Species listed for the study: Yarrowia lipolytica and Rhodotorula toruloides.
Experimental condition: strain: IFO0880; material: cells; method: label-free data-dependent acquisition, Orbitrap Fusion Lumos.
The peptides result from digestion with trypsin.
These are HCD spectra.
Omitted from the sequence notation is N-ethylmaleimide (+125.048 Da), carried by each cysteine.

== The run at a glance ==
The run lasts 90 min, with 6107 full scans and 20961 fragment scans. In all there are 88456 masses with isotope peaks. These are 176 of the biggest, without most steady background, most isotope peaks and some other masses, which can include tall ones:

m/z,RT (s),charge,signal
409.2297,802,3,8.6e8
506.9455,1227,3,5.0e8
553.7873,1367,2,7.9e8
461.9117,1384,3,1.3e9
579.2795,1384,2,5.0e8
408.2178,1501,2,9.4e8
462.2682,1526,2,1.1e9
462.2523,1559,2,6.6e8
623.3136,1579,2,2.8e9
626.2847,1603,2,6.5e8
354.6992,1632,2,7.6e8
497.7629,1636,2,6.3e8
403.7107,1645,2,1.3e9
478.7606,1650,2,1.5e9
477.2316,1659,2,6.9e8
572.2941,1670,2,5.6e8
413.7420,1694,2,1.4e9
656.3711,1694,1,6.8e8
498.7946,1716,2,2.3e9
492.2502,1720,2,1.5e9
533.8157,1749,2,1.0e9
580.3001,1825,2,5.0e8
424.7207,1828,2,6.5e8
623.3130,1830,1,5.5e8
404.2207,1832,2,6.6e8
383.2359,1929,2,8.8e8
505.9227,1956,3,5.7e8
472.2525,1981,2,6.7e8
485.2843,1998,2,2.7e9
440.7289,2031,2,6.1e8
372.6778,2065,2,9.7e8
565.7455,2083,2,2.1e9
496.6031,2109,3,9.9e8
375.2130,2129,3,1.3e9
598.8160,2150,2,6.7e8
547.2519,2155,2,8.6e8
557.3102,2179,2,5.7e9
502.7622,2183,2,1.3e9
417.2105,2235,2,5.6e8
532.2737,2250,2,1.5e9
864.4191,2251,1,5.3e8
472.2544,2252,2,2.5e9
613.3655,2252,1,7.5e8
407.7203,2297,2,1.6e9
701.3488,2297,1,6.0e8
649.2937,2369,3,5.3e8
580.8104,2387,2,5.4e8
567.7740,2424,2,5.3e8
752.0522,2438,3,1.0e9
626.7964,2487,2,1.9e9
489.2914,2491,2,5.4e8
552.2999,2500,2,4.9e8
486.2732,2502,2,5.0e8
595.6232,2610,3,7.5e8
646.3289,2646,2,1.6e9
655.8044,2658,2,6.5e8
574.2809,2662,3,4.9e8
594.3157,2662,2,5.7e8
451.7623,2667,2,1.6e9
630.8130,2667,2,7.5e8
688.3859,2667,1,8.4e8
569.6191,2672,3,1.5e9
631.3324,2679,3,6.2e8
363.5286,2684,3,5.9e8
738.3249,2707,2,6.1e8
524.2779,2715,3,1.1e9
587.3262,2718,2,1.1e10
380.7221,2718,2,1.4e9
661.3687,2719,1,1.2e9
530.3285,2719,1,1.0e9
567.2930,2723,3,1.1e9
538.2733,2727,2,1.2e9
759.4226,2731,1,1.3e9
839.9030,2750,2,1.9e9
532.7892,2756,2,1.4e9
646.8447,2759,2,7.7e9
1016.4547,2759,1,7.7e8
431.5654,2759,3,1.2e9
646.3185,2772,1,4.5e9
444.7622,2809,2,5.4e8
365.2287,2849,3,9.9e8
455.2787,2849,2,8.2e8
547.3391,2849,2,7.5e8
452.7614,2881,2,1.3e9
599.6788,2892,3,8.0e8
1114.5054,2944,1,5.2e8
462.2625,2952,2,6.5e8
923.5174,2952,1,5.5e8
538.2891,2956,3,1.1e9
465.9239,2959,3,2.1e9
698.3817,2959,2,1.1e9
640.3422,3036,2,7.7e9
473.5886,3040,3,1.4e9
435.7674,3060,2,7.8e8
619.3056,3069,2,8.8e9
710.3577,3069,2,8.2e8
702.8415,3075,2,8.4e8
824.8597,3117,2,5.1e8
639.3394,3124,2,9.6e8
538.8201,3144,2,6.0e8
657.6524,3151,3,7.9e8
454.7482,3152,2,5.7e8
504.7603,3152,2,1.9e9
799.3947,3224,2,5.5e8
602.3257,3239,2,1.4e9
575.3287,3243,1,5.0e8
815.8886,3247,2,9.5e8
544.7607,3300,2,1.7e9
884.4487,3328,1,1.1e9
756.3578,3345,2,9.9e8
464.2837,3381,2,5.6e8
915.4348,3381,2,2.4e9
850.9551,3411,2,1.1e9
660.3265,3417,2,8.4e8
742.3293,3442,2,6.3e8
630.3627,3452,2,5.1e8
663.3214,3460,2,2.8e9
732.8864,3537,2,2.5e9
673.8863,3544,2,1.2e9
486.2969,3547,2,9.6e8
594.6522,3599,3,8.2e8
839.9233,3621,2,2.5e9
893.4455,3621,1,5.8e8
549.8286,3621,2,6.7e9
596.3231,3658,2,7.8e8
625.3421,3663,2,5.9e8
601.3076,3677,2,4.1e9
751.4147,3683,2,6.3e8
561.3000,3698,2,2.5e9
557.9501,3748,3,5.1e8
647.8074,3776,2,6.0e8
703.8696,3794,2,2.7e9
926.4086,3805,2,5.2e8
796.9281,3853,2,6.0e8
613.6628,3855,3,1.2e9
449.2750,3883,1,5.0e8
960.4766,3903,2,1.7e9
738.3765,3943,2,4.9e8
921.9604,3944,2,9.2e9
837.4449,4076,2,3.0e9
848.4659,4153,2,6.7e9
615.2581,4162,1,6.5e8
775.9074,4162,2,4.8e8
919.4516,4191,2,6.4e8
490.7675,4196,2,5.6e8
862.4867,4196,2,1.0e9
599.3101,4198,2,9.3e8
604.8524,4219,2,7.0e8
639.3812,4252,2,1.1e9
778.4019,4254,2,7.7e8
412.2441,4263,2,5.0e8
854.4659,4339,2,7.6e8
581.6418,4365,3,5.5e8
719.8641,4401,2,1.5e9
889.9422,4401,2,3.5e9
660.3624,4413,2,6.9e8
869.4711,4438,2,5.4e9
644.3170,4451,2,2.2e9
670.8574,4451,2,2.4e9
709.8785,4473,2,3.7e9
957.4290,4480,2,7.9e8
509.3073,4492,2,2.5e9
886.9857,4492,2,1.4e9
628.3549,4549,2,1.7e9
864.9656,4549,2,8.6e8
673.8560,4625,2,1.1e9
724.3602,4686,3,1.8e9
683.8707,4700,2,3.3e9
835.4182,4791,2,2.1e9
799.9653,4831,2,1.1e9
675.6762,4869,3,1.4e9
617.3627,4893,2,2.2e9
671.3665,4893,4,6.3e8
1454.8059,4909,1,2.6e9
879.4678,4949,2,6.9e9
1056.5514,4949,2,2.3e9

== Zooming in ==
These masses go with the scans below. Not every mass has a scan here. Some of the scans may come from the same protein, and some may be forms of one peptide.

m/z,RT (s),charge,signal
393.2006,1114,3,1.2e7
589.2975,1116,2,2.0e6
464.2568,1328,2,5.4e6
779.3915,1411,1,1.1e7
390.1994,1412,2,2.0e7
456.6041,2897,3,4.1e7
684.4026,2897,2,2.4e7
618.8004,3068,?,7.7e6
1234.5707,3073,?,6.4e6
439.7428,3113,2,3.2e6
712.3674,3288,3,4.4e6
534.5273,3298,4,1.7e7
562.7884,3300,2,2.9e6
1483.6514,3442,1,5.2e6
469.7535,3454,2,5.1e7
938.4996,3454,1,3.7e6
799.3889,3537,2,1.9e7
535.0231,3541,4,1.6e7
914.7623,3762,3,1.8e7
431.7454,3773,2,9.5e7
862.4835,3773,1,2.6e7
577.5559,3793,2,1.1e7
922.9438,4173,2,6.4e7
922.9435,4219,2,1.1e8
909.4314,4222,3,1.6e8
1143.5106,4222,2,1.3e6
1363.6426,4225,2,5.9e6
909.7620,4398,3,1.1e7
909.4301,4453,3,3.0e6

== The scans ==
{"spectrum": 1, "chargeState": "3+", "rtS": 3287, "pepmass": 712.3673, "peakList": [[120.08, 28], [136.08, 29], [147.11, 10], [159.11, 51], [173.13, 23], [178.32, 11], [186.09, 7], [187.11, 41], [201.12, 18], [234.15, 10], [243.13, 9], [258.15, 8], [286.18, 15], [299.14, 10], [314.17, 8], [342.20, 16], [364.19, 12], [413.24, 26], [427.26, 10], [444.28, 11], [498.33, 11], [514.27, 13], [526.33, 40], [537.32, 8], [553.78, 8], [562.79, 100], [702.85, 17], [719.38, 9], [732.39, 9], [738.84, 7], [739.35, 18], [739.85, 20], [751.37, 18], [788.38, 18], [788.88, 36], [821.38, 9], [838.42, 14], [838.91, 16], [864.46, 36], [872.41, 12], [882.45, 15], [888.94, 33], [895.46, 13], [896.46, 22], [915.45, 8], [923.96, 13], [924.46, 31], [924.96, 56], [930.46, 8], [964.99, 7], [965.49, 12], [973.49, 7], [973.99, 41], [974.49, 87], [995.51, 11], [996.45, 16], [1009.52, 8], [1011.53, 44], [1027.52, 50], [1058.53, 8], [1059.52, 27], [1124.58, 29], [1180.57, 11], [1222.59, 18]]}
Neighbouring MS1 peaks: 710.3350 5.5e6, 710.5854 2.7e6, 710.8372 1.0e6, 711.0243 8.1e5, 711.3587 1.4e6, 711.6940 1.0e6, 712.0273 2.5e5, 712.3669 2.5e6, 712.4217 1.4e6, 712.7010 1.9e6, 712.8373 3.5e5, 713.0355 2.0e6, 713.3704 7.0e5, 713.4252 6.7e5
Peptide call: TLEHNGVLFPPEYTPHGVK
Certainty: 90%
Assigned peaks:
- immonium F, 120.08
- immonium Y, 136.08
- y1, 147.11
- y3-NH3, 286.18
- y9(2+), 514.27
- y5, 537.32
- y10-H2O(2+), 553.78
- y10(2+), 562.79
- b7, 751.37
- b8, 864.46
- y16(2+), 896.46
- y8, 930.46
- y9-H2O, 1009.52
- b9, 1011.53
- y9, 1027.52
- y10, 1124.58

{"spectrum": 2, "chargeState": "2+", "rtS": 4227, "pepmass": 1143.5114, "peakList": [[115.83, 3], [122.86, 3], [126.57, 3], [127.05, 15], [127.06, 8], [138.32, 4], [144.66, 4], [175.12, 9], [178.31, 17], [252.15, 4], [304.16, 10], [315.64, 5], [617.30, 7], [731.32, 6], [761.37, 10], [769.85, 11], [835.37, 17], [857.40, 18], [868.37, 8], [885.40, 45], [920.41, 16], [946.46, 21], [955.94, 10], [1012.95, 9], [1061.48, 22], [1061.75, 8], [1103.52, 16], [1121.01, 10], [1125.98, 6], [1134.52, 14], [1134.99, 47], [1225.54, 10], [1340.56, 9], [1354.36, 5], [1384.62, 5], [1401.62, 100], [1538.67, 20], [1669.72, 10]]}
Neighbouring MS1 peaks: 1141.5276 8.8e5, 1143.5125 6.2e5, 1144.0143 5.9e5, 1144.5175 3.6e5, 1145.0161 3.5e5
Peptide call: FNNAGIMHPQDDNALNTEER
Certainty: 99%
Assigned peaks:
- y1, 175.12
- y2, 304.16
- b6, 617.30
- b7-NH3, 731.32
- y6, 761.37
- y13(2+), 769.85
- y14(2+), 835.37
- a8, 857.40
- b8-NH3, 868.37
- b8, 885.40
- y16(2+), 920.41
- y8, 946.46
- y17(2+), 955.94
- y18(2+), 1012.95
- y9, 1061.48
- parent-H2O(2+), 1134.52
- parent-NH3(2+), 1134.99
- b11, 1225.54
- b12, 1340.56
- y12, 1401.62
- y13, 1538.67
- y14, 1669.72

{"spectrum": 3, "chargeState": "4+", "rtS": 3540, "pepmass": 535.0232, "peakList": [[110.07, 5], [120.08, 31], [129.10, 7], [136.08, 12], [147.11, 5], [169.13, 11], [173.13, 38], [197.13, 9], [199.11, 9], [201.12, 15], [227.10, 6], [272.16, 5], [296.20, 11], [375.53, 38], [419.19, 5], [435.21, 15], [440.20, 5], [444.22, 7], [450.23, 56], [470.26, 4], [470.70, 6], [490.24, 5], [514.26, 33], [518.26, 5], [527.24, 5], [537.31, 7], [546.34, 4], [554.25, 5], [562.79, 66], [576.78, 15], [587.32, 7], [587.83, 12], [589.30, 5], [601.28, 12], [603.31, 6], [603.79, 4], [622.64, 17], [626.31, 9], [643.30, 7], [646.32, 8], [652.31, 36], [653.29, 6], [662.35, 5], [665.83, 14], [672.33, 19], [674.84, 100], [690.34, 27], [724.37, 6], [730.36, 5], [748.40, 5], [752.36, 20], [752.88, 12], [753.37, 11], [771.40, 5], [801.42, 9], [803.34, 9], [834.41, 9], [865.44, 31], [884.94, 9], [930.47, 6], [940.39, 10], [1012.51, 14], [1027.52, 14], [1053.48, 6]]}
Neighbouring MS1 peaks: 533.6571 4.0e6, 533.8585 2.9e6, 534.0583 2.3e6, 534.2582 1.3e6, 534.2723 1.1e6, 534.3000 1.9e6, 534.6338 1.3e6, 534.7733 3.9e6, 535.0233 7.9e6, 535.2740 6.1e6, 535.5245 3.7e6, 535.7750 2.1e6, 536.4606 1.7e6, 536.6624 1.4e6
Peptide call: TLEHN(deam)GVLFPPEYTPHGVK as its M+1 isotope
Certainty: 85%
Assigned peaks:
- immonium H, 110.07
- immonium F, 120.08
- y1-H2O, 129.10
- immonium Y, 136.08
- y1, 147.11
- b2-H2O, 197.13
- y10(3+), 375.53
- y9(2+), 514.26
- y5, 537.31
- y10(2+), 562.79
- b6, 653.29
- b7, 752.36
- y7, 801.42
- b8, 865.44
- y8, 930.47
- b9, 1012.51
- y9, 1027.52

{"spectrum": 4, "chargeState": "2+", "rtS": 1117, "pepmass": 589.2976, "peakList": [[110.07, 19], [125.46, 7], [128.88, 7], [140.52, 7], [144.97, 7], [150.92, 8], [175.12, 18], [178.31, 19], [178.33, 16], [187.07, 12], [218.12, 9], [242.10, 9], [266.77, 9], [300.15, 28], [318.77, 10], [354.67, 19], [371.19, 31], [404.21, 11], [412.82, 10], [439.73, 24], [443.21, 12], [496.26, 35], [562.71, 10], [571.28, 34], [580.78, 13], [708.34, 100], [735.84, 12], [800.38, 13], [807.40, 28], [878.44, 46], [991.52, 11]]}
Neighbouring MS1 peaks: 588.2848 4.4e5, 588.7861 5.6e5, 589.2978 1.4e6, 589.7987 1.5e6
Peptide call: GEIAVHQMHR
Certainty: 99%
Assigned peaks:
- immonium H, 110.07
- y1, 175.12
- b2, 187.07
- b3, 300.15
- y5(2+), 354.67
- b4, 371.19
- y6(2+), 404.21
- y7(2+), 439.73
- y3, 443.21
- y8(2+), 496.26
- y4, 571.28
- parent-NH3(2+), 580.78
- y5, 708.34
- y6, 807.40
- y7, 878.44
- y8, 991.52

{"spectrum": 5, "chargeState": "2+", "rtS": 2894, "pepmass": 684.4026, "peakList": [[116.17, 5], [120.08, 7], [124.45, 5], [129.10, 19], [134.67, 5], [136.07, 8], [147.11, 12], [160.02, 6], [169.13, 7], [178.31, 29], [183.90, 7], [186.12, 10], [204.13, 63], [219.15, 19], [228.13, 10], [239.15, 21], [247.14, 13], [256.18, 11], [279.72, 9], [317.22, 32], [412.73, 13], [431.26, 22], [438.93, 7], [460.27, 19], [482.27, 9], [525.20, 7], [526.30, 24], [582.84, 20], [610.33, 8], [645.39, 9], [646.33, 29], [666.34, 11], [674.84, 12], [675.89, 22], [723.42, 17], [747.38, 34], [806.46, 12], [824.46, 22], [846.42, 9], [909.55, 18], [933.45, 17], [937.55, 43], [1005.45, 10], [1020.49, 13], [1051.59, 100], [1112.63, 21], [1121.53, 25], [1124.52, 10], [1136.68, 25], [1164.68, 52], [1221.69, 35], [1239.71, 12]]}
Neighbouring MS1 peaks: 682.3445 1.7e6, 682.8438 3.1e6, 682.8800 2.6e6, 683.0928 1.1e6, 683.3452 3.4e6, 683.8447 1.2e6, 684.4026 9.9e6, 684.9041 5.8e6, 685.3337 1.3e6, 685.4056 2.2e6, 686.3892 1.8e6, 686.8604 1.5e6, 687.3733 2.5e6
Peptide call: VRPEQITINIGK
Certainty: 99%
Assigned peaks:
- y1-H2O, 129.10
- y1, 147.11
- y2-H2O, 186.12
- y2, 204.13
- int. IN, 228.13
- b2-NH3, 239.15
- b2, 256.18
- y3, 317.22
- b7(2+), 412.73
- y4, 431.26
- b8-H2O(2+), 460.27
- b4, 482.27
- b9(2+), 526.30
- b10(2+), 582.84
- b5, 610.33
- y6, 645.39
- parent-NH3(2+), 675.89
- b6, 723.42
- b7-H2O, 806.46
- b7, 824.46
- a8, 909.55
- b8, 937.55
- b9, 1051.59
- y10, 1112.63
- a10, 1136.68
- b10, 1164.68
- b11, 1221.69

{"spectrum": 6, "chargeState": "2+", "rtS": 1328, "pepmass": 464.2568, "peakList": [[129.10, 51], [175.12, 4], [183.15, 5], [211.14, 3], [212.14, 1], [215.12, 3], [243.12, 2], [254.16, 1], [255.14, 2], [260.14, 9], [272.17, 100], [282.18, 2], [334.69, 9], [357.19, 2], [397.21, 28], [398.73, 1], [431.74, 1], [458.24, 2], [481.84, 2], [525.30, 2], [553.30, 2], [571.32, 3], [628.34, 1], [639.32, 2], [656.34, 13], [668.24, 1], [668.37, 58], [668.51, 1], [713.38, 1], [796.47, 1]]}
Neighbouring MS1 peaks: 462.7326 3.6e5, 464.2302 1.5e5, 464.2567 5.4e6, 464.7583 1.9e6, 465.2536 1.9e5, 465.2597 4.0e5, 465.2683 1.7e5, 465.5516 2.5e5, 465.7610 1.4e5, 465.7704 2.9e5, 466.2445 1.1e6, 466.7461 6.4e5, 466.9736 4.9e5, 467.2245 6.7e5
Peptide call: MKPIADPR
Certainty: 99%
Assigned peaks:
- y1, 175.12
- int. PI-CO, 183.15
- int. PI, 211.14
- b2-NH3, 243.12
- y2-NH3, 255.14
- b2, 260.14
- y2, 272.17
- int. PIA, 282.18
- y6(2+), 334.69
- b3, 357.19
- int. PIAD, 397.21
- y7(2+), 398.73
- y4, 458.24
- y5, 571.32
- a6, 628.34
- b6-NH3, 639.32
- b6, 656.34
- y6, 668.37
- y7, 796.47

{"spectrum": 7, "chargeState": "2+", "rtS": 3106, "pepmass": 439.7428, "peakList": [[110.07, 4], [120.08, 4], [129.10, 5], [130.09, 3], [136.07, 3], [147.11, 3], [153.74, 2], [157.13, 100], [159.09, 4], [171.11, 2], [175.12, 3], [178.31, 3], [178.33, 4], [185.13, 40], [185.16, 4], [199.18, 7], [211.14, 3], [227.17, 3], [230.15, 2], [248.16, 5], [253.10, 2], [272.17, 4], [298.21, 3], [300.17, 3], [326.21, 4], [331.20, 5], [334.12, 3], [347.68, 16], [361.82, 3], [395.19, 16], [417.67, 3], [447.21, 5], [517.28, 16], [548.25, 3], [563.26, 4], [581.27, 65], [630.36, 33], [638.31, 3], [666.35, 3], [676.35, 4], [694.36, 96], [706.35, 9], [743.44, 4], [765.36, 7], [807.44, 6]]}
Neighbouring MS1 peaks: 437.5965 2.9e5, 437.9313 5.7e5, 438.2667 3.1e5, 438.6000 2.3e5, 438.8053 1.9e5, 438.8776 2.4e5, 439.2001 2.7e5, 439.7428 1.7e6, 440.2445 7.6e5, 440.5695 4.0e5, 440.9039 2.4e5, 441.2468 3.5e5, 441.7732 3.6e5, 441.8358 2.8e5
Peptide call: ALLWM(ox)TK
Certainty: 99%
Assigned peaks:
- y1-H2O, 129.10
- y1-NH3, 130.09
- y1, 147.11
- a2, 157.13
- immonium W, 159.09
- b2, 185.13
- int. LL-CO, 199.18
- int. LL, 227.17
- y2-H2O, 230.15
- y2, 248.16
- int. LW-CO, 272.17
- b3, 298.21
- int. LW, 300.17
- y3-CH4SO, 331.20
- int. WM(ox), 334.12
- y5(2+), 347.68
- y3, 395.19
- int. LWM(ox), 447.21
- y4-CH4SO, 517.28
- int. LWM(ox)T, 548.25
- y4-H2O, 563.26
- y4, 581.27
- y5-CH4SO, 630.36
- y5-H2O, 676.35
- y5, 694.36
- y6, 807.44

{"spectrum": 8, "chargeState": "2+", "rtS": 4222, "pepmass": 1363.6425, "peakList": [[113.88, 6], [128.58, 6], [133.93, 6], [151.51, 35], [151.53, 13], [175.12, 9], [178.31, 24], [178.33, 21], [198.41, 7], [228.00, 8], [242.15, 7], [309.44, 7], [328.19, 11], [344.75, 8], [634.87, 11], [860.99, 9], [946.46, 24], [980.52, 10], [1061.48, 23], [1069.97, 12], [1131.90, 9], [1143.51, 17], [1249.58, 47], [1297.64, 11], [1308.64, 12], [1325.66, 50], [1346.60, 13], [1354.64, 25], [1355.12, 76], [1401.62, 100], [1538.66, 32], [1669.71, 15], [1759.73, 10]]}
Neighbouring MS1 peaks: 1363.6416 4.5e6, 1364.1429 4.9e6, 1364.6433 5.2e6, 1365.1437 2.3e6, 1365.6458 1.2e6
Relative to scan 2, the neutral mass is about 440.26 Da heavier. Shared peaks include scan 2's y1, y8, y9, y12, y13 and y14. Moved by the same mass: scan 2's b8 to 1325.66 (b12 here).
Peptide call: LDVIFNNAGIMHPQDDNALNTEER
Certainty: 90%
Assigned peaks:
- y1, 175.12
- b3, 328.19
- y8, 946.46
- y9, 1061.48
- y19(2+), 1069.97
- y20(2+), 1143.51
- y22(2+), 1249.58
- b12-NH3, 1308.64
- b12, 1325.66
- parent-H2O(2+), 1354.64
- parent-NH3(2+), 1355.12
- y12, 1401.62
- y13, 1538.66
- y14, 1669.71

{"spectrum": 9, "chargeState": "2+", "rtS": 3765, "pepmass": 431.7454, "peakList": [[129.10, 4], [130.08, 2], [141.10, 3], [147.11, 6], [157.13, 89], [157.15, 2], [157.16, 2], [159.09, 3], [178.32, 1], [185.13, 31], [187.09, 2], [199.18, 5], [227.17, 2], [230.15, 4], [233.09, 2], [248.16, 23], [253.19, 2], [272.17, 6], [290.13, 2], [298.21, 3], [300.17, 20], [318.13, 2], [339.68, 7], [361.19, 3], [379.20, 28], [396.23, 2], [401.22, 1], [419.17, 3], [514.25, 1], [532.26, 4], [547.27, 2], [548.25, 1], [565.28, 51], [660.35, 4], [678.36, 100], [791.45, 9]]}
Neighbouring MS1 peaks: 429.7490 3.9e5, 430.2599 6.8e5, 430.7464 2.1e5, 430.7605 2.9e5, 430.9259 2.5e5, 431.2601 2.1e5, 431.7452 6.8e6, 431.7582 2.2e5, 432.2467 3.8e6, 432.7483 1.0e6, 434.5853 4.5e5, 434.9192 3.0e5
Against scan 7, the neutral mass is about 15.99 Da lighter. Shared peaks include that scan's b2, b3, y1 and y2. Moved by the same mass, divided by the ion's charge: that scan's y3 to 379.20, y4 to 565.28, y5 to 678.36, y5(2+) to 339.68, y6 to 791.45.
Peptide call: ALLWMTK
Certainty: 99%
Assigned peaks:
- y1-H2O, 129.10
- y1-NH3, 130.08
- y1, 147.11
- a2, 157.13
- immonium W, 159.09
- b2, 185.13
- int. LL-CO, 199.18
- int. LL, 227.17
- y2-H2O, 230.15
- int. MT, 233.09
- y2, 248.16
- int. LW-CO, 272.17
- int. WM-CO, 290.13
- b3, 298.21
- int. LW, 300.17
- int. WM, 318.13
- y5(2+), 339.68
- y3-H2O, 361.19
- y3, 379.20
- y6(2+), 396.23
- int. WMT, 419.17
- int. LWMT, 532.26
- y4-H2O, 547.27
- y4-NH3, 548.25
- y4, 565.28
- y5-H2O, 660.35
- y5, 678.36
- y6, 791.45

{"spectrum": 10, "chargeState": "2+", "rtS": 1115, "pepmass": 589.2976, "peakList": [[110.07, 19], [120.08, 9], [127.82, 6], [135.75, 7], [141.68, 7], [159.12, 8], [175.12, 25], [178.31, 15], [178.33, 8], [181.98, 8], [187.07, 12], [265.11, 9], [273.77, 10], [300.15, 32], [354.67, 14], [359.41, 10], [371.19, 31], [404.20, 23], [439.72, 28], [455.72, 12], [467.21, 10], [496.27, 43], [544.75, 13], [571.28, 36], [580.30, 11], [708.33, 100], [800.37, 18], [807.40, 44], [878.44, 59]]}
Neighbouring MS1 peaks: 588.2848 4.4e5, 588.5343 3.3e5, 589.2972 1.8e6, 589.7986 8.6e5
Same precursor as scan 4 and at about the same time. Shared peaks include that scan's y4, y5, y5(2+), y6, y6(2+), y7, y7(2+) and y8(2+).
Peptide call: GEIAVHQMHR
Certainty: 99%
Assigned peaks:
- immonium H, 110.07
- y1, 175.12
- b2, 187.07
- b3, 300.15
- y5(2+), 354.67
- b4, 371.19
- y6(2+), 404.20
- y7(2+), 439.72
- y8(2+), 496.27
- y4, 571.28
- y5, 708.33
- y6, 807.40
- y7, 878.44

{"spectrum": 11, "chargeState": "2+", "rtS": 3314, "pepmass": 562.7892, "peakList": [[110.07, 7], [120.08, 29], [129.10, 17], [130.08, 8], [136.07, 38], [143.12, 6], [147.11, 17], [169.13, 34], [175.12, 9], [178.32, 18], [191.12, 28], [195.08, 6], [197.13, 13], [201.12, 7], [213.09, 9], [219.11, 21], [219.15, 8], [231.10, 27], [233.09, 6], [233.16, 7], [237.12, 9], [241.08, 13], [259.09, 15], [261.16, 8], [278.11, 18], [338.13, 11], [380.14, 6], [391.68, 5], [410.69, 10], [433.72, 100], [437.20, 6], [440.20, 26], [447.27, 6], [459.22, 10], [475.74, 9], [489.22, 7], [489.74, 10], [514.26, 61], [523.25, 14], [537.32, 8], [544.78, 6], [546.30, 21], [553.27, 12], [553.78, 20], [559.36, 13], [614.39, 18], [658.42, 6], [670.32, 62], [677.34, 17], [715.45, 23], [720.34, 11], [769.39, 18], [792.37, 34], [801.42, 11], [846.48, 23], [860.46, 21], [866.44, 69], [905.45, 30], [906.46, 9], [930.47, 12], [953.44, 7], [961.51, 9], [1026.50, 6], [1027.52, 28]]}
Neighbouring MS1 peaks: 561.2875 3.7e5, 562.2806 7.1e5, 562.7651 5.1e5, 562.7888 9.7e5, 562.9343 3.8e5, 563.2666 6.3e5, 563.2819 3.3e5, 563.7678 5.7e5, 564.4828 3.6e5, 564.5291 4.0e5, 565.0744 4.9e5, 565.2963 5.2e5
Against scan 1, the neutral mass is about 1010.52 Da lighter. Shared peaks include that scan's y1, y5, y8, y9 and y9(2+).
Peptide call: PPEYTPHGVK
Certainty: 99%
Assigned peaks:
- immonium H, 110.07
- y1-H2O, 129.10
- y1-NH3, 130.08
- immonium Y, 136.07
- y1, 147.11
- b8(2+), 440.20
- b9(2+), 489.74
- y9(2+), 514.26
- y5, 537.32
- parent-H2O(2+), 553.78
- y7, 801.42
- y8, 930.47
- y9, 1027.52

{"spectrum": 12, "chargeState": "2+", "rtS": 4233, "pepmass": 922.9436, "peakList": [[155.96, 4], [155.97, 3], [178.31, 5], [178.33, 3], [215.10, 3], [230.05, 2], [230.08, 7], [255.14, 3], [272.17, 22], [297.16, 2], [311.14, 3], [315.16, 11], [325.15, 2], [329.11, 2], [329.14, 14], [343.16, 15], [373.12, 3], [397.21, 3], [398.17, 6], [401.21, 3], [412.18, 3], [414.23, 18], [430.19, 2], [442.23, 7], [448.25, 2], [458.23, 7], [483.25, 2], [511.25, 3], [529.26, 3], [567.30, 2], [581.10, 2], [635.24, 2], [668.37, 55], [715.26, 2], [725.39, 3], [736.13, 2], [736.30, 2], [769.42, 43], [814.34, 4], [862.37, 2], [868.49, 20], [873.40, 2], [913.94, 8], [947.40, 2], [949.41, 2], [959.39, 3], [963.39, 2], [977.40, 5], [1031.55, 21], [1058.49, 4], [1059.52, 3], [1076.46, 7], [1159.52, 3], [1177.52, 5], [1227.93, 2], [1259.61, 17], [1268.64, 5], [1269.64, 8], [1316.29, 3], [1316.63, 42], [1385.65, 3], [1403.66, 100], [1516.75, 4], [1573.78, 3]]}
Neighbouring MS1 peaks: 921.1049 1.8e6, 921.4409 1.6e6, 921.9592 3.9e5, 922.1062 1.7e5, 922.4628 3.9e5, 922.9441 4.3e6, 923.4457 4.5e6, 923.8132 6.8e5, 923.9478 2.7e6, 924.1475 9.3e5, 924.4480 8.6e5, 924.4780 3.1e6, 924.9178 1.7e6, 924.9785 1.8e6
Peptide call: VDGGISGCYVTPLGEPR
Certainty: 99%
Assigned peaks:
- b2, 215.10
- int. DGG, 230.08
- y2-NH3, 255.14
- y2, 272.17
- b4-H2O, 311.14
- int. GGIS, 315.16
- b4, 329.14
- int. DGGI, 343.16
- int. SGC, 373.12
- int. PLGE, 397.21
- y3, 401.21
- a5, 414.23
- b5, 442.23
- y4, 458.23
- b6-H2O, 511.25
- b6, 529.26
- y6, 668.37
- y7, 769.42
- b8, 814.34
- y8, 868.49
- y16(2+), 873.40
- parent-H2O(2+), 913.94
- b9-H2O, 959.39
- b9, 977.40
- y9, 1031.55
- b10, 1076.46
- b11-H2O, 1159.52
- b11, 1177.52
- y10, 1259.61
- y11, 1316.63
- y12-H2O, 1385.65
- y12, 1403.66
- y13, 1516.75
- y14, 1573.78

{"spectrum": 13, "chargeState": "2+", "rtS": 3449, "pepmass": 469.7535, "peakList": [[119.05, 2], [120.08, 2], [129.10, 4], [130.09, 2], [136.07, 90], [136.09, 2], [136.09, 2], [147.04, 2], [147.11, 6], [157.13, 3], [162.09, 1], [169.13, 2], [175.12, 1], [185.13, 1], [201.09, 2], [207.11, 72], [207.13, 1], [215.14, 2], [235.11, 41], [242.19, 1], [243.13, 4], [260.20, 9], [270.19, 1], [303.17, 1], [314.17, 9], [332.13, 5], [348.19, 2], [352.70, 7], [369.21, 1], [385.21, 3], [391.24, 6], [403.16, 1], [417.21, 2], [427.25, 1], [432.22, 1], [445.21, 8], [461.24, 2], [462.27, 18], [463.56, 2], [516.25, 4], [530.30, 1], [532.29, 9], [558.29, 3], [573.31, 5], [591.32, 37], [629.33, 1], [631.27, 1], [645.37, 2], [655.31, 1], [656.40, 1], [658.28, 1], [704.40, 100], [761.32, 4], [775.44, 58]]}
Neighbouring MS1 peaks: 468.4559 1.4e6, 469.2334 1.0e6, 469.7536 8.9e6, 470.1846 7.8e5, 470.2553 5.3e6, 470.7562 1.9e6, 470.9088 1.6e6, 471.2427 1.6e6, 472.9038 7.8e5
Peptide call: YAIEAMLK
Certainty: 99%
Assigned peaks:
- y1-H2O, 129.10
- y1-NH3, 130.09
- immonium Y, 136.07
- y1, 147.11
- int. AI-CO, 157.13
- int. AI, 185.13
- int. EA, 201.09
- a2, 207.11
- int. IE-CO, 215.14
- b2, 235.11
- y2-H2O, 242.19
- int. IE, 243.13
- y2, 260.20
- int. AIE, 314.17
- int. EAM, 332.13
- b3, 348.19
- y6(2+), 352.70
- int. AIEA, 385.21
- y3, 391.24
- int. IEAM, 445.21
- parent-NH3(2+), 461.24
- y4, 462.27
- y5-H2O, 573.31
- y5, 591.32
- y6, 704.40
- y7, 775.44

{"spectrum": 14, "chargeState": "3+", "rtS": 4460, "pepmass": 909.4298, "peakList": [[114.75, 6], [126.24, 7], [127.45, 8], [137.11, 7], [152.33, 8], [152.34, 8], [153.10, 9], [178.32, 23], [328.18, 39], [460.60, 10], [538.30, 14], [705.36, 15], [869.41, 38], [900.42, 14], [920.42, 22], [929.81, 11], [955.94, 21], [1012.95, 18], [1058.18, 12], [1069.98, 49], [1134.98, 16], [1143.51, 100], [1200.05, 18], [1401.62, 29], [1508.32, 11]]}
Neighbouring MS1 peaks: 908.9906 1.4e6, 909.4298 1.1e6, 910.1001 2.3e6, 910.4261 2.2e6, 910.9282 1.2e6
The same neutral mass as scan 8, at another charge, but 4 min later. The peaks in common include that scan's b3, y12, y19(2+) and y20(2+).
Peptide call: LDVIFNNAGIMHPQDDNALNTEER
Certainty: 90%
Assigned peaks:
- b3, 328.18
- y16(2+), 920.42
- y17(2+), 955.94
- y18(2+), 1012.95
- y19(2+), 1069.98
- y20(2+), 1143.51
- y21(2+), 1200.05
- y12, 1401.62

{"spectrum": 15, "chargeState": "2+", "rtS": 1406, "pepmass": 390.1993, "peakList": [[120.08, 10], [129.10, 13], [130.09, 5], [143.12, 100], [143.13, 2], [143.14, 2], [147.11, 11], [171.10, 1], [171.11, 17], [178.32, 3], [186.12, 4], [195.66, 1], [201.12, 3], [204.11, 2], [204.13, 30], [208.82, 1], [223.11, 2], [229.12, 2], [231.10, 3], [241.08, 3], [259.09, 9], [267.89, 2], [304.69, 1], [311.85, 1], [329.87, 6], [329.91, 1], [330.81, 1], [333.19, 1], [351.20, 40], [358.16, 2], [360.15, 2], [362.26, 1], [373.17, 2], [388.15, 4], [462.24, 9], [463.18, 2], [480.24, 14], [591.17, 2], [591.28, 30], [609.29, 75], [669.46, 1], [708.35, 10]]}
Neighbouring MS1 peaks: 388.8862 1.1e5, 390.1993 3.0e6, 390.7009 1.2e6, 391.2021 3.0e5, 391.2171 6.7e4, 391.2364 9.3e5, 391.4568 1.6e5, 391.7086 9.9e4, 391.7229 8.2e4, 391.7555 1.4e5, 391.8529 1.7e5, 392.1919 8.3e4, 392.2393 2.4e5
Peptide call: AVEEFGK
Certainty: 98%
Assigned peaks:
- immonium F, 120.08
- y1-H2O, 129.10
- y1-NH3, 130.09
- a2, 143.12
- y1, 147.11
- b2, 171.11
- y2-H2O, 186.12
- int. VE-CO, 201.12
- y2, 204.13
- int. VE, 229.12
- int. EE-CO, 231.10
- int. EE-H2O, 241.08
- int. EE, 259.09
- y3-H2O, 333.19
- y3, 351.20
- int. VEE, 358.16
- y4-H2O, 462.24
- int. EEFG, 463.18
- y4, 480.24
- y5-H2O, 591.28
- y5, 609.29
- y6, 708.35

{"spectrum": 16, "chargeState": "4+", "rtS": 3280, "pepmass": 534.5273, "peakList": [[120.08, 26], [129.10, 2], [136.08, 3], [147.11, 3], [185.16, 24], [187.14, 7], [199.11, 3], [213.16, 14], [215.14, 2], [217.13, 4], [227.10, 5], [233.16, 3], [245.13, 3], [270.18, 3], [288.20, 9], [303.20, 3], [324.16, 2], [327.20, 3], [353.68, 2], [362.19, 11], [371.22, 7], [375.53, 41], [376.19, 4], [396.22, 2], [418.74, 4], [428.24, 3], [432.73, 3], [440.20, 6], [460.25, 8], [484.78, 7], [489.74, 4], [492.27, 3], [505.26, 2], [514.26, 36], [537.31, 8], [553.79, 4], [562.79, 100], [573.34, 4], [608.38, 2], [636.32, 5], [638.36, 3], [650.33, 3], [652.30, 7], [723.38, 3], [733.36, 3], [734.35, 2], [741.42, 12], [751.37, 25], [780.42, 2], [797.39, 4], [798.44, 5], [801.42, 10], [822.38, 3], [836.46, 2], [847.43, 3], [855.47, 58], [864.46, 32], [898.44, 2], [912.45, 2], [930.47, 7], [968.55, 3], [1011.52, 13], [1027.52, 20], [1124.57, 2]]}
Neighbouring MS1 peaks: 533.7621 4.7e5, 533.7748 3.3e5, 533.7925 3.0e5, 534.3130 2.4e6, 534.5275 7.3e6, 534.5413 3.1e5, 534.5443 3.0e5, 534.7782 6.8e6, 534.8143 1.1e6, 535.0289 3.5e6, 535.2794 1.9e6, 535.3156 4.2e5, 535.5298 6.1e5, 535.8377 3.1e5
The same neutral mass as scan 1, in a different charge state and at about the same time. The peaks in common include that scan's b9, y1, y5, y8, y9, y9(2+), y10 and y10(2+).
Peptide call: TLEHNGVLFPPEYTPHGVK
Certainty: 99%
Assigned peaks:
- immonium F, 120.08
- y1-H2O, 129.10
- immonium Y, 136.08
- y1, 147.11
- int. VL-CO, 185.16
- a2, 187.14
- int. TP, 199.11
- int. VL, 213.16
- b2, 215.14
- int. FP-CO, 217.13
- int. PE, 227.10
- int. FP, 245.13
- int. GVL, 270.18
- y3, 303.20
- int. PPE, 324.16
- y10(3+), 375.53
- b7(2+), 376.19
- b8(2+), 432.73
- y9-H2O(2+), 505.26
- y9(2+), 514.26
- y5, 537.31
- y10-H2O(2+), 553.79
- y10(2+), 562.79
- y11(2+), 636.32
- y6, 638.36
- b6, 652.30
- a7, 723.38
- b7-H2O, 733.36
- b7-NH3, 734.35
- b7, 751.37
- y7, 801.42
- a8, 836.46
- b8-NH3, 847.43
- b8, 864.46
- y8-H2O, 912.45
- y8, 930.47
- b9, 1011.52
- y9, 1027.52
- y10, 1124.57

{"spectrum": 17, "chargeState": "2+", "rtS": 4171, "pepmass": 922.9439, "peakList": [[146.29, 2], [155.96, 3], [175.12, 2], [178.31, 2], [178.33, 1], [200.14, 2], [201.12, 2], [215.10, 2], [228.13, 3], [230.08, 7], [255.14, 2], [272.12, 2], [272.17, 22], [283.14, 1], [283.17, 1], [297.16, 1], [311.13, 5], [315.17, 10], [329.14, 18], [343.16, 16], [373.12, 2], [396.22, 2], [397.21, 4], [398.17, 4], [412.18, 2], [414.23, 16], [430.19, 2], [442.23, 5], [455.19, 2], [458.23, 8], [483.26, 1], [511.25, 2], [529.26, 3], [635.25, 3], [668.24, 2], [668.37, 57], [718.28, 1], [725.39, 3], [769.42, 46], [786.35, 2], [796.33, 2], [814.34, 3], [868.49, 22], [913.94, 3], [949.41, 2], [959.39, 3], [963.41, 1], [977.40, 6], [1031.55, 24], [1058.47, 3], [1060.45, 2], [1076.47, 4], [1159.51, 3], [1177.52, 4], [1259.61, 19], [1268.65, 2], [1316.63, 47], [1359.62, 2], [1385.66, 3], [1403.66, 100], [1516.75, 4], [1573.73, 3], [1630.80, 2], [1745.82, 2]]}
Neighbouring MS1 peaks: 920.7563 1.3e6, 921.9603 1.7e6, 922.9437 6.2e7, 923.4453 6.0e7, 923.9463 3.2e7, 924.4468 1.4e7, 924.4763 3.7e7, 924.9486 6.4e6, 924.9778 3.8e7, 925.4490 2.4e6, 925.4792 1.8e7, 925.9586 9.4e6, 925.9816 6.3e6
Same precursor as scan 12. Shared peaks include that scan's y6, y7, y8, y9, y10, y11, y12 and y13.
Peptide call: VDGGISGCYVTPLGEPR
Certainty: 99%
Assigned peaks:
- y1, 175.12
- int. IS, 201.12
- b2, 215.10
- int. GGI, 228.13
- int. DGG, 230.08
- y2-NH3, 255.14
- b3, 272.12
- y2, 272.17
- b4-H2O, 311.13
- int. GGIS, 315.17
- b4, 329.14
- int. DGGI, 343.16
- int. SGC, 373.12
- int. PLGE, 397.21
- a5, 414.23
- b5, 442.23
- y4, 458.23
- b6-H2O, 511.25
- b6, 529.26
- y6, 668.37
- y7, 769.42
- a8, 786.35
- b8-H2O, 796.33
- b8, 814.34
- y8, 868.49
- parent-H2O(2+), 913.94
- a9, 949.41
- b9-H2O, 959.39
- b9, 977.40
- y9, 1031.55
- b10, 1076.47
- b11-H2O, 1159.51
- b11, 1177.52
- y10, 1259.61
- y11, 1316.63
- y12-H2O, 1385.66
- y12, 1403.66
- y13, 1516.75
- b15, 1573.73
- y15, 1630.80
- y16, 1745.82

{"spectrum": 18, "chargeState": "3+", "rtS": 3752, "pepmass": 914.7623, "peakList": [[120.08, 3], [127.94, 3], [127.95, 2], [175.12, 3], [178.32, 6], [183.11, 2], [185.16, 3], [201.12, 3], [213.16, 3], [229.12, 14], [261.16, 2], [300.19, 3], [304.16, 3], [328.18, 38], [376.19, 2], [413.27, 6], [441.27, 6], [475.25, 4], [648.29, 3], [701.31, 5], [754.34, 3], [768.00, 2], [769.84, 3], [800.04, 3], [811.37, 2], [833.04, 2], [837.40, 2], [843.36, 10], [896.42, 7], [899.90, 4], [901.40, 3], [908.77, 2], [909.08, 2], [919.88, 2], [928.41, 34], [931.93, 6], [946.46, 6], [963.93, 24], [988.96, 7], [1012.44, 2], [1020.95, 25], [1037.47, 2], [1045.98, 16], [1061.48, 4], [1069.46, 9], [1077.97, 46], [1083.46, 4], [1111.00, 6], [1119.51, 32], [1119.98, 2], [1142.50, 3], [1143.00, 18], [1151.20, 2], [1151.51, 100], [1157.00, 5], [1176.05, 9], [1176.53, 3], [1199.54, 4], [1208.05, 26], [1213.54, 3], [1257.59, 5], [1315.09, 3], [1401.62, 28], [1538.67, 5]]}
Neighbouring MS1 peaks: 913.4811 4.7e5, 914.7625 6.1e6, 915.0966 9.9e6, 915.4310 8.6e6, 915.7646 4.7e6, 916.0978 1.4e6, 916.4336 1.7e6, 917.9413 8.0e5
Compared with scan 8, the neutral mass is about 15.99 Da heavier. The peaks in common include scan 8's b3, y1, y8, y9, y12 and y13. Shifted by that mass, divided by the ion's charge: that scan's y19(2+) to 1077.97, y20(2+) to 1151.51, y22(2+) to 1257.59.
Peptide call: LDVIFNNAGIM(ox)HPQDDNALNTEER
Certainty: 99%
Assigned peaks:
- immonium F, 120.08
- y1, 175.12
- int. VI-CO, 185.16
- a2, 201.12
- int. VI, 213.16
- b2, 229.12
- int. IF, 261.16
- a3, 300.19
- y2, 304.16
- b3, 328.18
- a4, 413.27
- b4, 441.27
- int. DVIF, 475.25
- y5, 648.29
- y12(2+), 701.31
- y13(2+), 769.84
- y14(2+), 843.36
- y16-CH4SO(2+), 896.42
- y15(2+), 899.90
- parent-NH3(3+), 909.08
- y16(2+), 928.41
- y17-CH4SO(2+), 931.93
- y8, 946.46
- y17(2+), 963.93
- y18-CH4SO(2+), 988.96
- y18-NH3(2+), 1012.44
- y18(2+), 1020.95
- y19-CH4SO(2+), 1045.98
- y9, 1061.48
- y19-NH3(2+), 1069.46
- y19(2+), 1077.97
- y20-CH4SO(2+), 1119.51
- y20-H2O(2+), 1142.50
- y20-NH3(2+), 1143.00
- y20(2+), 1151.51
- y21-CH4SO(2+), 1176.05
- y21-NH3(2+), 1199.54
- y21(2+), 1208.05
- y22(2+), 1257.59
- y23(2+), 1315.09
- y12, 1401.62
- y13, 1538.67

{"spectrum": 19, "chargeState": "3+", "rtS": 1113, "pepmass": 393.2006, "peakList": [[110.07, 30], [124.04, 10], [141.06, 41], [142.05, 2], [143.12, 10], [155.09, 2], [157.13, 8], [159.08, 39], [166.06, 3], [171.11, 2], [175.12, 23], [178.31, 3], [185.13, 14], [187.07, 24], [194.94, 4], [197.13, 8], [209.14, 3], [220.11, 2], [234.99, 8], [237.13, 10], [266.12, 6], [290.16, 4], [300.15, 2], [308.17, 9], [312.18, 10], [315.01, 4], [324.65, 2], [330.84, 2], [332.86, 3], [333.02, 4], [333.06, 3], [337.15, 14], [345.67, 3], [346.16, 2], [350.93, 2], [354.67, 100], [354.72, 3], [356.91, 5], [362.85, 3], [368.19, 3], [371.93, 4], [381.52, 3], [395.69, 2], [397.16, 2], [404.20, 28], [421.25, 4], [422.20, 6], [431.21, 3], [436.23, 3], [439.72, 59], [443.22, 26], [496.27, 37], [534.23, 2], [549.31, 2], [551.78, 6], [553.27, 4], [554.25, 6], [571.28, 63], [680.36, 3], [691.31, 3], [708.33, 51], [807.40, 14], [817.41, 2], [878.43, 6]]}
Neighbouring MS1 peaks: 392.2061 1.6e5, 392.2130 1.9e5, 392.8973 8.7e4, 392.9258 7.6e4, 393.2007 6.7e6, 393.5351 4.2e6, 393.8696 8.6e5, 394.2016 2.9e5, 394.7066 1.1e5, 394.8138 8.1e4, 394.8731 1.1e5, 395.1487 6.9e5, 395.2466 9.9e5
Same neutral mass as scan 4, at another charge and at about the same time. The peaks in common include that scan's y4, y5, y5(2+), y6, y6(2+), y7, y7(2+) and y8(2+).
Peptide call: GEIAVHQMHR
Certainty: 99%
Assigned peaks:
- immonium H, 110.07
- int. AV-CO, 143.12
- int. IA-CO, 157.13
- a2, 159.08
- int. AV, 171.11
- y1, 175.12
- int. IA, 185.13
- b2, 187.07
- int. VH-CO, 209.14
- int. VH, 237.13
- int. HQ, 266.12
- b3, 300.15
- int. AVH, 308.17
- y2, 312.18
- y5-NH3(2+), 346.16
- y5(2+), 354.67
- b7(2+), 368.19
- y6-NH3(2+), 395.69
- int. HQM, 397.16
- y6(2+), 404.20
- int. IAVH, 421.25
- y7-NH3(2+), 431.21
- int. AVHQ, 436.23
- y7(2+), 439.72
- y3, 443.22
- y8(2+), 496.27
- int. HQMH, 534.23
- y9-H2O(2+), 551.78
- y4-H2O, 553.27
- y4-NH3, 554.25
- y4, 571.28
- y5-NH3, 691.31
- y5, 708.33
- y6, 807.40
- y7, 878.43

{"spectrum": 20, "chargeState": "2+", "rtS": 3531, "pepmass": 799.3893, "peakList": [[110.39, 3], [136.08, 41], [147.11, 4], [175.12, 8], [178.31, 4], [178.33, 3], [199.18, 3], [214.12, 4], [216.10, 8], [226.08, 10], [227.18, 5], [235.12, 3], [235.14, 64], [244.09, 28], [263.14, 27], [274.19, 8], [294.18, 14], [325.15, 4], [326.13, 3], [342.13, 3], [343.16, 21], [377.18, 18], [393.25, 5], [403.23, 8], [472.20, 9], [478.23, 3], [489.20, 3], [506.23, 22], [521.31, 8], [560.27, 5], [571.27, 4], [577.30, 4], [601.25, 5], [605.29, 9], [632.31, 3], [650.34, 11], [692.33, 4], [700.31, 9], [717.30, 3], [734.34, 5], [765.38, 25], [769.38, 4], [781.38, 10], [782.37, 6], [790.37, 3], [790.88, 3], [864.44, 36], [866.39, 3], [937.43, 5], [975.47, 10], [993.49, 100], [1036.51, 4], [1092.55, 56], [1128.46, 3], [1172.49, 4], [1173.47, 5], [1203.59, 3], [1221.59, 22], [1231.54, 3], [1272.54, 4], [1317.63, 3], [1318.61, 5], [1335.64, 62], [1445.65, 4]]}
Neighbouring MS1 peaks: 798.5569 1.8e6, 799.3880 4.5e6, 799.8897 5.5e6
Peptide call: YVNEVEVDEQVFK
Certainty: 99%
Assigned peaks:
- immonium Y, 136.08
- y1, 147.11
- int. VN, 214.12
- int. NE-CO, 216.10
- int. NE-H2O, 226.08
- a2, 235.14
- int. NE, 244.09
- b2, 263.14
- y2, 294.18
- int. VNE-H2O, 325.15
- int. VNE, 343.16
- b3, 377.18
- y3, 393.25
- int. NEVE, 472.20
- a4, 478.23
- b4-NH3, 489.20
- b4, 506.23
- y4, 521.31
- a5, 577.30
- b5, 605.29
- y5, 650.34
- b6-NH3, 717.30
- b6, 734.34
- y6, 765.38
- parent-NH3(2+), 790.88
- y7, 864.44
- y8-H2O, 975.47
- y8, 993.49
- y9, 1092.55
- y10-H2O, 1203.59
- y10, 1221.59
- y11-H2O, 1317.63
- y11-NH3, 1318.61
- y11, 1335.64

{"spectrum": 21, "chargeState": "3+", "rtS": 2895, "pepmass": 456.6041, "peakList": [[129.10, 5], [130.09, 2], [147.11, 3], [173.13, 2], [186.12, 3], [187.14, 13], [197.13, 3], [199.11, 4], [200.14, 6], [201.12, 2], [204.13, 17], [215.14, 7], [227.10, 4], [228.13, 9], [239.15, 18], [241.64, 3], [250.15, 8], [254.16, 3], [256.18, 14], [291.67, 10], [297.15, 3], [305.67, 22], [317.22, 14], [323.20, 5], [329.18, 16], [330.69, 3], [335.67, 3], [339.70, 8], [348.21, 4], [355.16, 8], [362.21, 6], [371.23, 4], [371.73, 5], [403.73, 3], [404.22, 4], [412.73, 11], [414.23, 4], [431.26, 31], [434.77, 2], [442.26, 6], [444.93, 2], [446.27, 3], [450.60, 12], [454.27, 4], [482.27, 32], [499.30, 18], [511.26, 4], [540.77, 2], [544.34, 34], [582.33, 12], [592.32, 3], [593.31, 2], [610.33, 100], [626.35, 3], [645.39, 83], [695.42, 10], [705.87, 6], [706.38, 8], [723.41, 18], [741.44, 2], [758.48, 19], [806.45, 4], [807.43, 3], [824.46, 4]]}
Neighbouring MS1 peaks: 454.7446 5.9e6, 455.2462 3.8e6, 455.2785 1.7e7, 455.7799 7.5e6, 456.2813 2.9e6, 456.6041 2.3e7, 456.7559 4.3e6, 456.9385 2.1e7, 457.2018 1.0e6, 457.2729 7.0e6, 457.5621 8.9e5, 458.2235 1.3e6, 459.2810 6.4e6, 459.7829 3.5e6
The same neutral mass as scan 5, in a different charge state and at about the same time. Recurring here: scan 5's b6, b7, b7(2+), y1, y2, y3, y4 and y6.
Peptide call: VRPEQITINIGK
Certainty: 99%
Assigned peaks:
- y1-H2O, 129.10
- y1-NH3, 130.09
- y1, 147.11
- y2-H2O, 186.12
- int. IT-CO, 187.14
- int. IT-H2O, 197.13
- int. PE-CO, 199.11
- int. IN-CO, 200.14
- y2, 204.13
- int. IT, 215.14
- int. PE, 227.10
- int. IN, 228.13
- b2-NH3, 239.15
- b4(2+), 241.64
- int. RP, 254.16
- b2, 256.18
- b5-NH3(2+), 297.15
- b5(2+), 305.67
- y3, 317.22
- y6(2+), 323.20
- int. TIN, 329.18
- int. PEQ, 355.16
- b6(2+), 362.21
- y7-NH3(2+), 371.23
- b7-H2O(2+), 403.73
- b7-NH3(2+), 404.22
- b7(2+), 412.73
- y4-NH3, 414.23
- y4, 431.26
- y8-H2O(2+), 434.77
- int. ITIN, 442.26
- parent-H2O(3+), 450.60
- a4, 454.27
- b4, 482.27
- int. RPEQ, 511.26
- y5, 544.34
- a5, 582.33
- b5-H2O, 592.32
- b5-NH3, 593.31
- b5, 610.33
- y11-NH3(2+), 626.35
- y6, 645.39
- a6, 695.42
- b6, 723.41
- y7-NH3, 741.44
- y7, 758.48
- b7-H2O, 806.45
- b7-NH3, 807.43
- b7, 824.46

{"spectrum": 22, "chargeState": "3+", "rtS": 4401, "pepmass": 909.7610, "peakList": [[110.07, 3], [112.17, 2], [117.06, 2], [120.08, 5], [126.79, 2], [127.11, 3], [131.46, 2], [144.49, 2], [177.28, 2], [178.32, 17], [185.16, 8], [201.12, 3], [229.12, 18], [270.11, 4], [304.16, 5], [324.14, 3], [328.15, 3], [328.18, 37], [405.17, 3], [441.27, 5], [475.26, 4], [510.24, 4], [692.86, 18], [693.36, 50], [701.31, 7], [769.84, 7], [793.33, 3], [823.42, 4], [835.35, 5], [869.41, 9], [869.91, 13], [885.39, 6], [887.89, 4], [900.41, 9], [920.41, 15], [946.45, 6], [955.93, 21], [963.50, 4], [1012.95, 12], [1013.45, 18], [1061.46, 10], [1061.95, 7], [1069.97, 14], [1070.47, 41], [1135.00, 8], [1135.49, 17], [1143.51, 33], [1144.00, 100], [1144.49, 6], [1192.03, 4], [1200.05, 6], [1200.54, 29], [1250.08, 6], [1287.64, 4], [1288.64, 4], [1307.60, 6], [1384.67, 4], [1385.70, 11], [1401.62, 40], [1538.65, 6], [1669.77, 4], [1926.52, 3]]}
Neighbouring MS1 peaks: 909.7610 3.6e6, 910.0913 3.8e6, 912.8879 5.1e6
Compared with scan 8, this peptide measures about 0.99 Da heavier. Shared peaks include that scan's b3, y8 and y12. Shifted by that mass, divided by the ion's charge: that scan's y19(2+) to 1070.47, y20(2+) to 1144.00, y22(2+) to 1250.08.
Peptide call: LDVIFNN(deam)AGIMHPQDDNALNTEER
Certainty: 70%
Alternative assignments: LDVIFN(deam)NAGIMHPQDDNALNTEER, 30%
Assigned peaks (first sequence):
- immonium H, 110.07
- immonium F, 120.08
- a2, 201.12
- b2, 229.12
- y2, 304.16
- b3, 328.18
- b4, 441.27
- int. DVIF, 475.26
- y12(2+), 701.31
- y13(2+), 769.84
- y14(2+), 835.35
- y16(2+), 920.41
- y8, 946.45
- y17(2+), 955.93
- y18(2+), 1013.45
- y19-H2O(2+), 1061.46
- y19-NH3(2+), 1061.95
- y19(2+), 1070.47
- y20-H2O(2+), 1135.00
- y20-NH3(2+), 1135.49
- y20(2+), 1144.00
- y21-NH3(2+), 1192.03
- y21(2+), 1200.54
- y22(2+), 1250.08
- y23(2+), 1307.60
- y12, 1401.62

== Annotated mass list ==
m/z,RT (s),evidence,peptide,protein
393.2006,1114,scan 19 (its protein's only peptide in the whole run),GEIAVHQMHR,malate synthase (A0A511KKB6) (rests on one peptide)
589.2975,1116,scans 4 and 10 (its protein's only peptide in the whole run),GEIAVHQMHR,malate synthase (A0A511KKB6) (rests on one peptide)
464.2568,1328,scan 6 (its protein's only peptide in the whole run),MKPIADPR,U3 small nucleolar RNA-associated protein 25 (A0A0K3CEY5) (rests on one peptide)
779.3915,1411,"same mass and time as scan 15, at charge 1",AVEEFGK,RHTO0S08e03356g1_1 (A0A061B1D5)
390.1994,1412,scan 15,AVEEFGK,RHTO0S08e03356g1_1 (A0A061B1D5)
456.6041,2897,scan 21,VRPEQITINIGK,DNA topoisomerase I (A0A0K3C8T0)
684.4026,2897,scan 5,VRPEQITINIGK,DNA topoisomerase I (A0A0K3C8T0)
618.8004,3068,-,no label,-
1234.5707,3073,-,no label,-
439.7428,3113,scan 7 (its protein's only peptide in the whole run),ALLWM(ox)TK,GTP cyclohydrolase 1 (A0A061AUS6) (rests on one peptide)
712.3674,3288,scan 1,TLEHNGVLFPPEYTPHGVK,DNA topoisomerase I (A0A0K3C8T0)
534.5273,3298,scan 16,TLEHNGVLFPPEYTPHGVK,DNA topoisomerase I (A0A0K3C8T0)
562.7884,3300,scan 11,PPEYTPHGVK,DNA topoisomerase I (A0A0K3C8T0)
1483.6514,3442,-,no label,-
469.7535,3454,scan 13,YAIEAMLK,RHTO0S08e03356g1_1 (A0A061B1D5)
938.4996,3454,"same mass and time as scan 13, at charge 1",YAIEAMLK,RHTO0S08e03356g1_1 (A0A061B1D5)
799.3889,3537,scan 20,YVNEVEVDEQVFK,DNA topoisomerase I (A0A0K3C8T0)
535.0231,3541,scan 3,TLEHN(deam)GVLFPPEYTPHGVK as its M+1 isotope,DNA topoisomerase I (A0A0K3C8T0)
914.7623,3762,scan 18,LDVIFNNAGIM(ox)HPQDDNALNTEER,RHTO0S08e03356g1_1 (A0A061B1D5)
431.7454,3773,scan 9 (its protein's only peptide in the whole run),ALLWMTK,GTP cyclohydrolase 1 (A0A061AUS6) (rests on one peptide)
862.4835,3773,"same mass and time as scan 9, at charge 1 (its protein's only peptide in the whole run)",ALLWMTK,GTP cyclohydrolase 1 (A0A061AUS6) (rests on one peptide)
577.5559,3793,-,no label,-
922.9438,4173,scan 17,VDGGISGCYVTPLGEPR,RHTO0S08e03356g1_1 (A0A061B1D5)
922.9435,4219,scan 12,VDGGISGCYVTPLGEPR,RHTO0S08e03356g1_1 (A0A061B1D5)
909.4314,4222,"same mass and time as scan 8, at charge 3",LDVIFNNAGIMHPQDDNALNTEER,RHTO0S08e03356g1_1 (A0A061B1D5)
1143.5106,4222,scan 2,FNNAGIMHPQDDNALNTEER,RHTO0S08e03356g1_1 (A0A061B1D5)
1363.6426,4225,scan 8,LDVIFNNAGIMHPQDDNALNTEER,RHTO0S08e03356g1_1 (A0A061B1D5)
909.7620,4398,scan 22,LDVIFNN(deam)AGIMHPQDDNALNTEER (site uncertain),RHTO0S08e03356g1_1 (A0A061B1D5)
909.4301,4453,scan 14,LDVIFNNAGIMHPQDDNALNTEER,RHTO0S08e03356g1_1 (A0A061B1D5)

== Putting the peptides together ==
- Scans 1, 3, 5, 11, 16, 20 and 21: 4 peptides of DNA topoisomerase I (FGENESH: predicted gene_3.456, A0A0K3C8T0). These scans cover residues 292-310, 451-462 and 605-617 of its 907 residues.
- Scans 2, 8, 12, 13, 14, 15, 17, 18 and 22: 5 peptides of RHTO0S08e03356g1_1 (RHTO0S_08e03356g, A0A061B1D5). These scans cover residues 83-113, 132-139 and 253-269 of its 280 residues.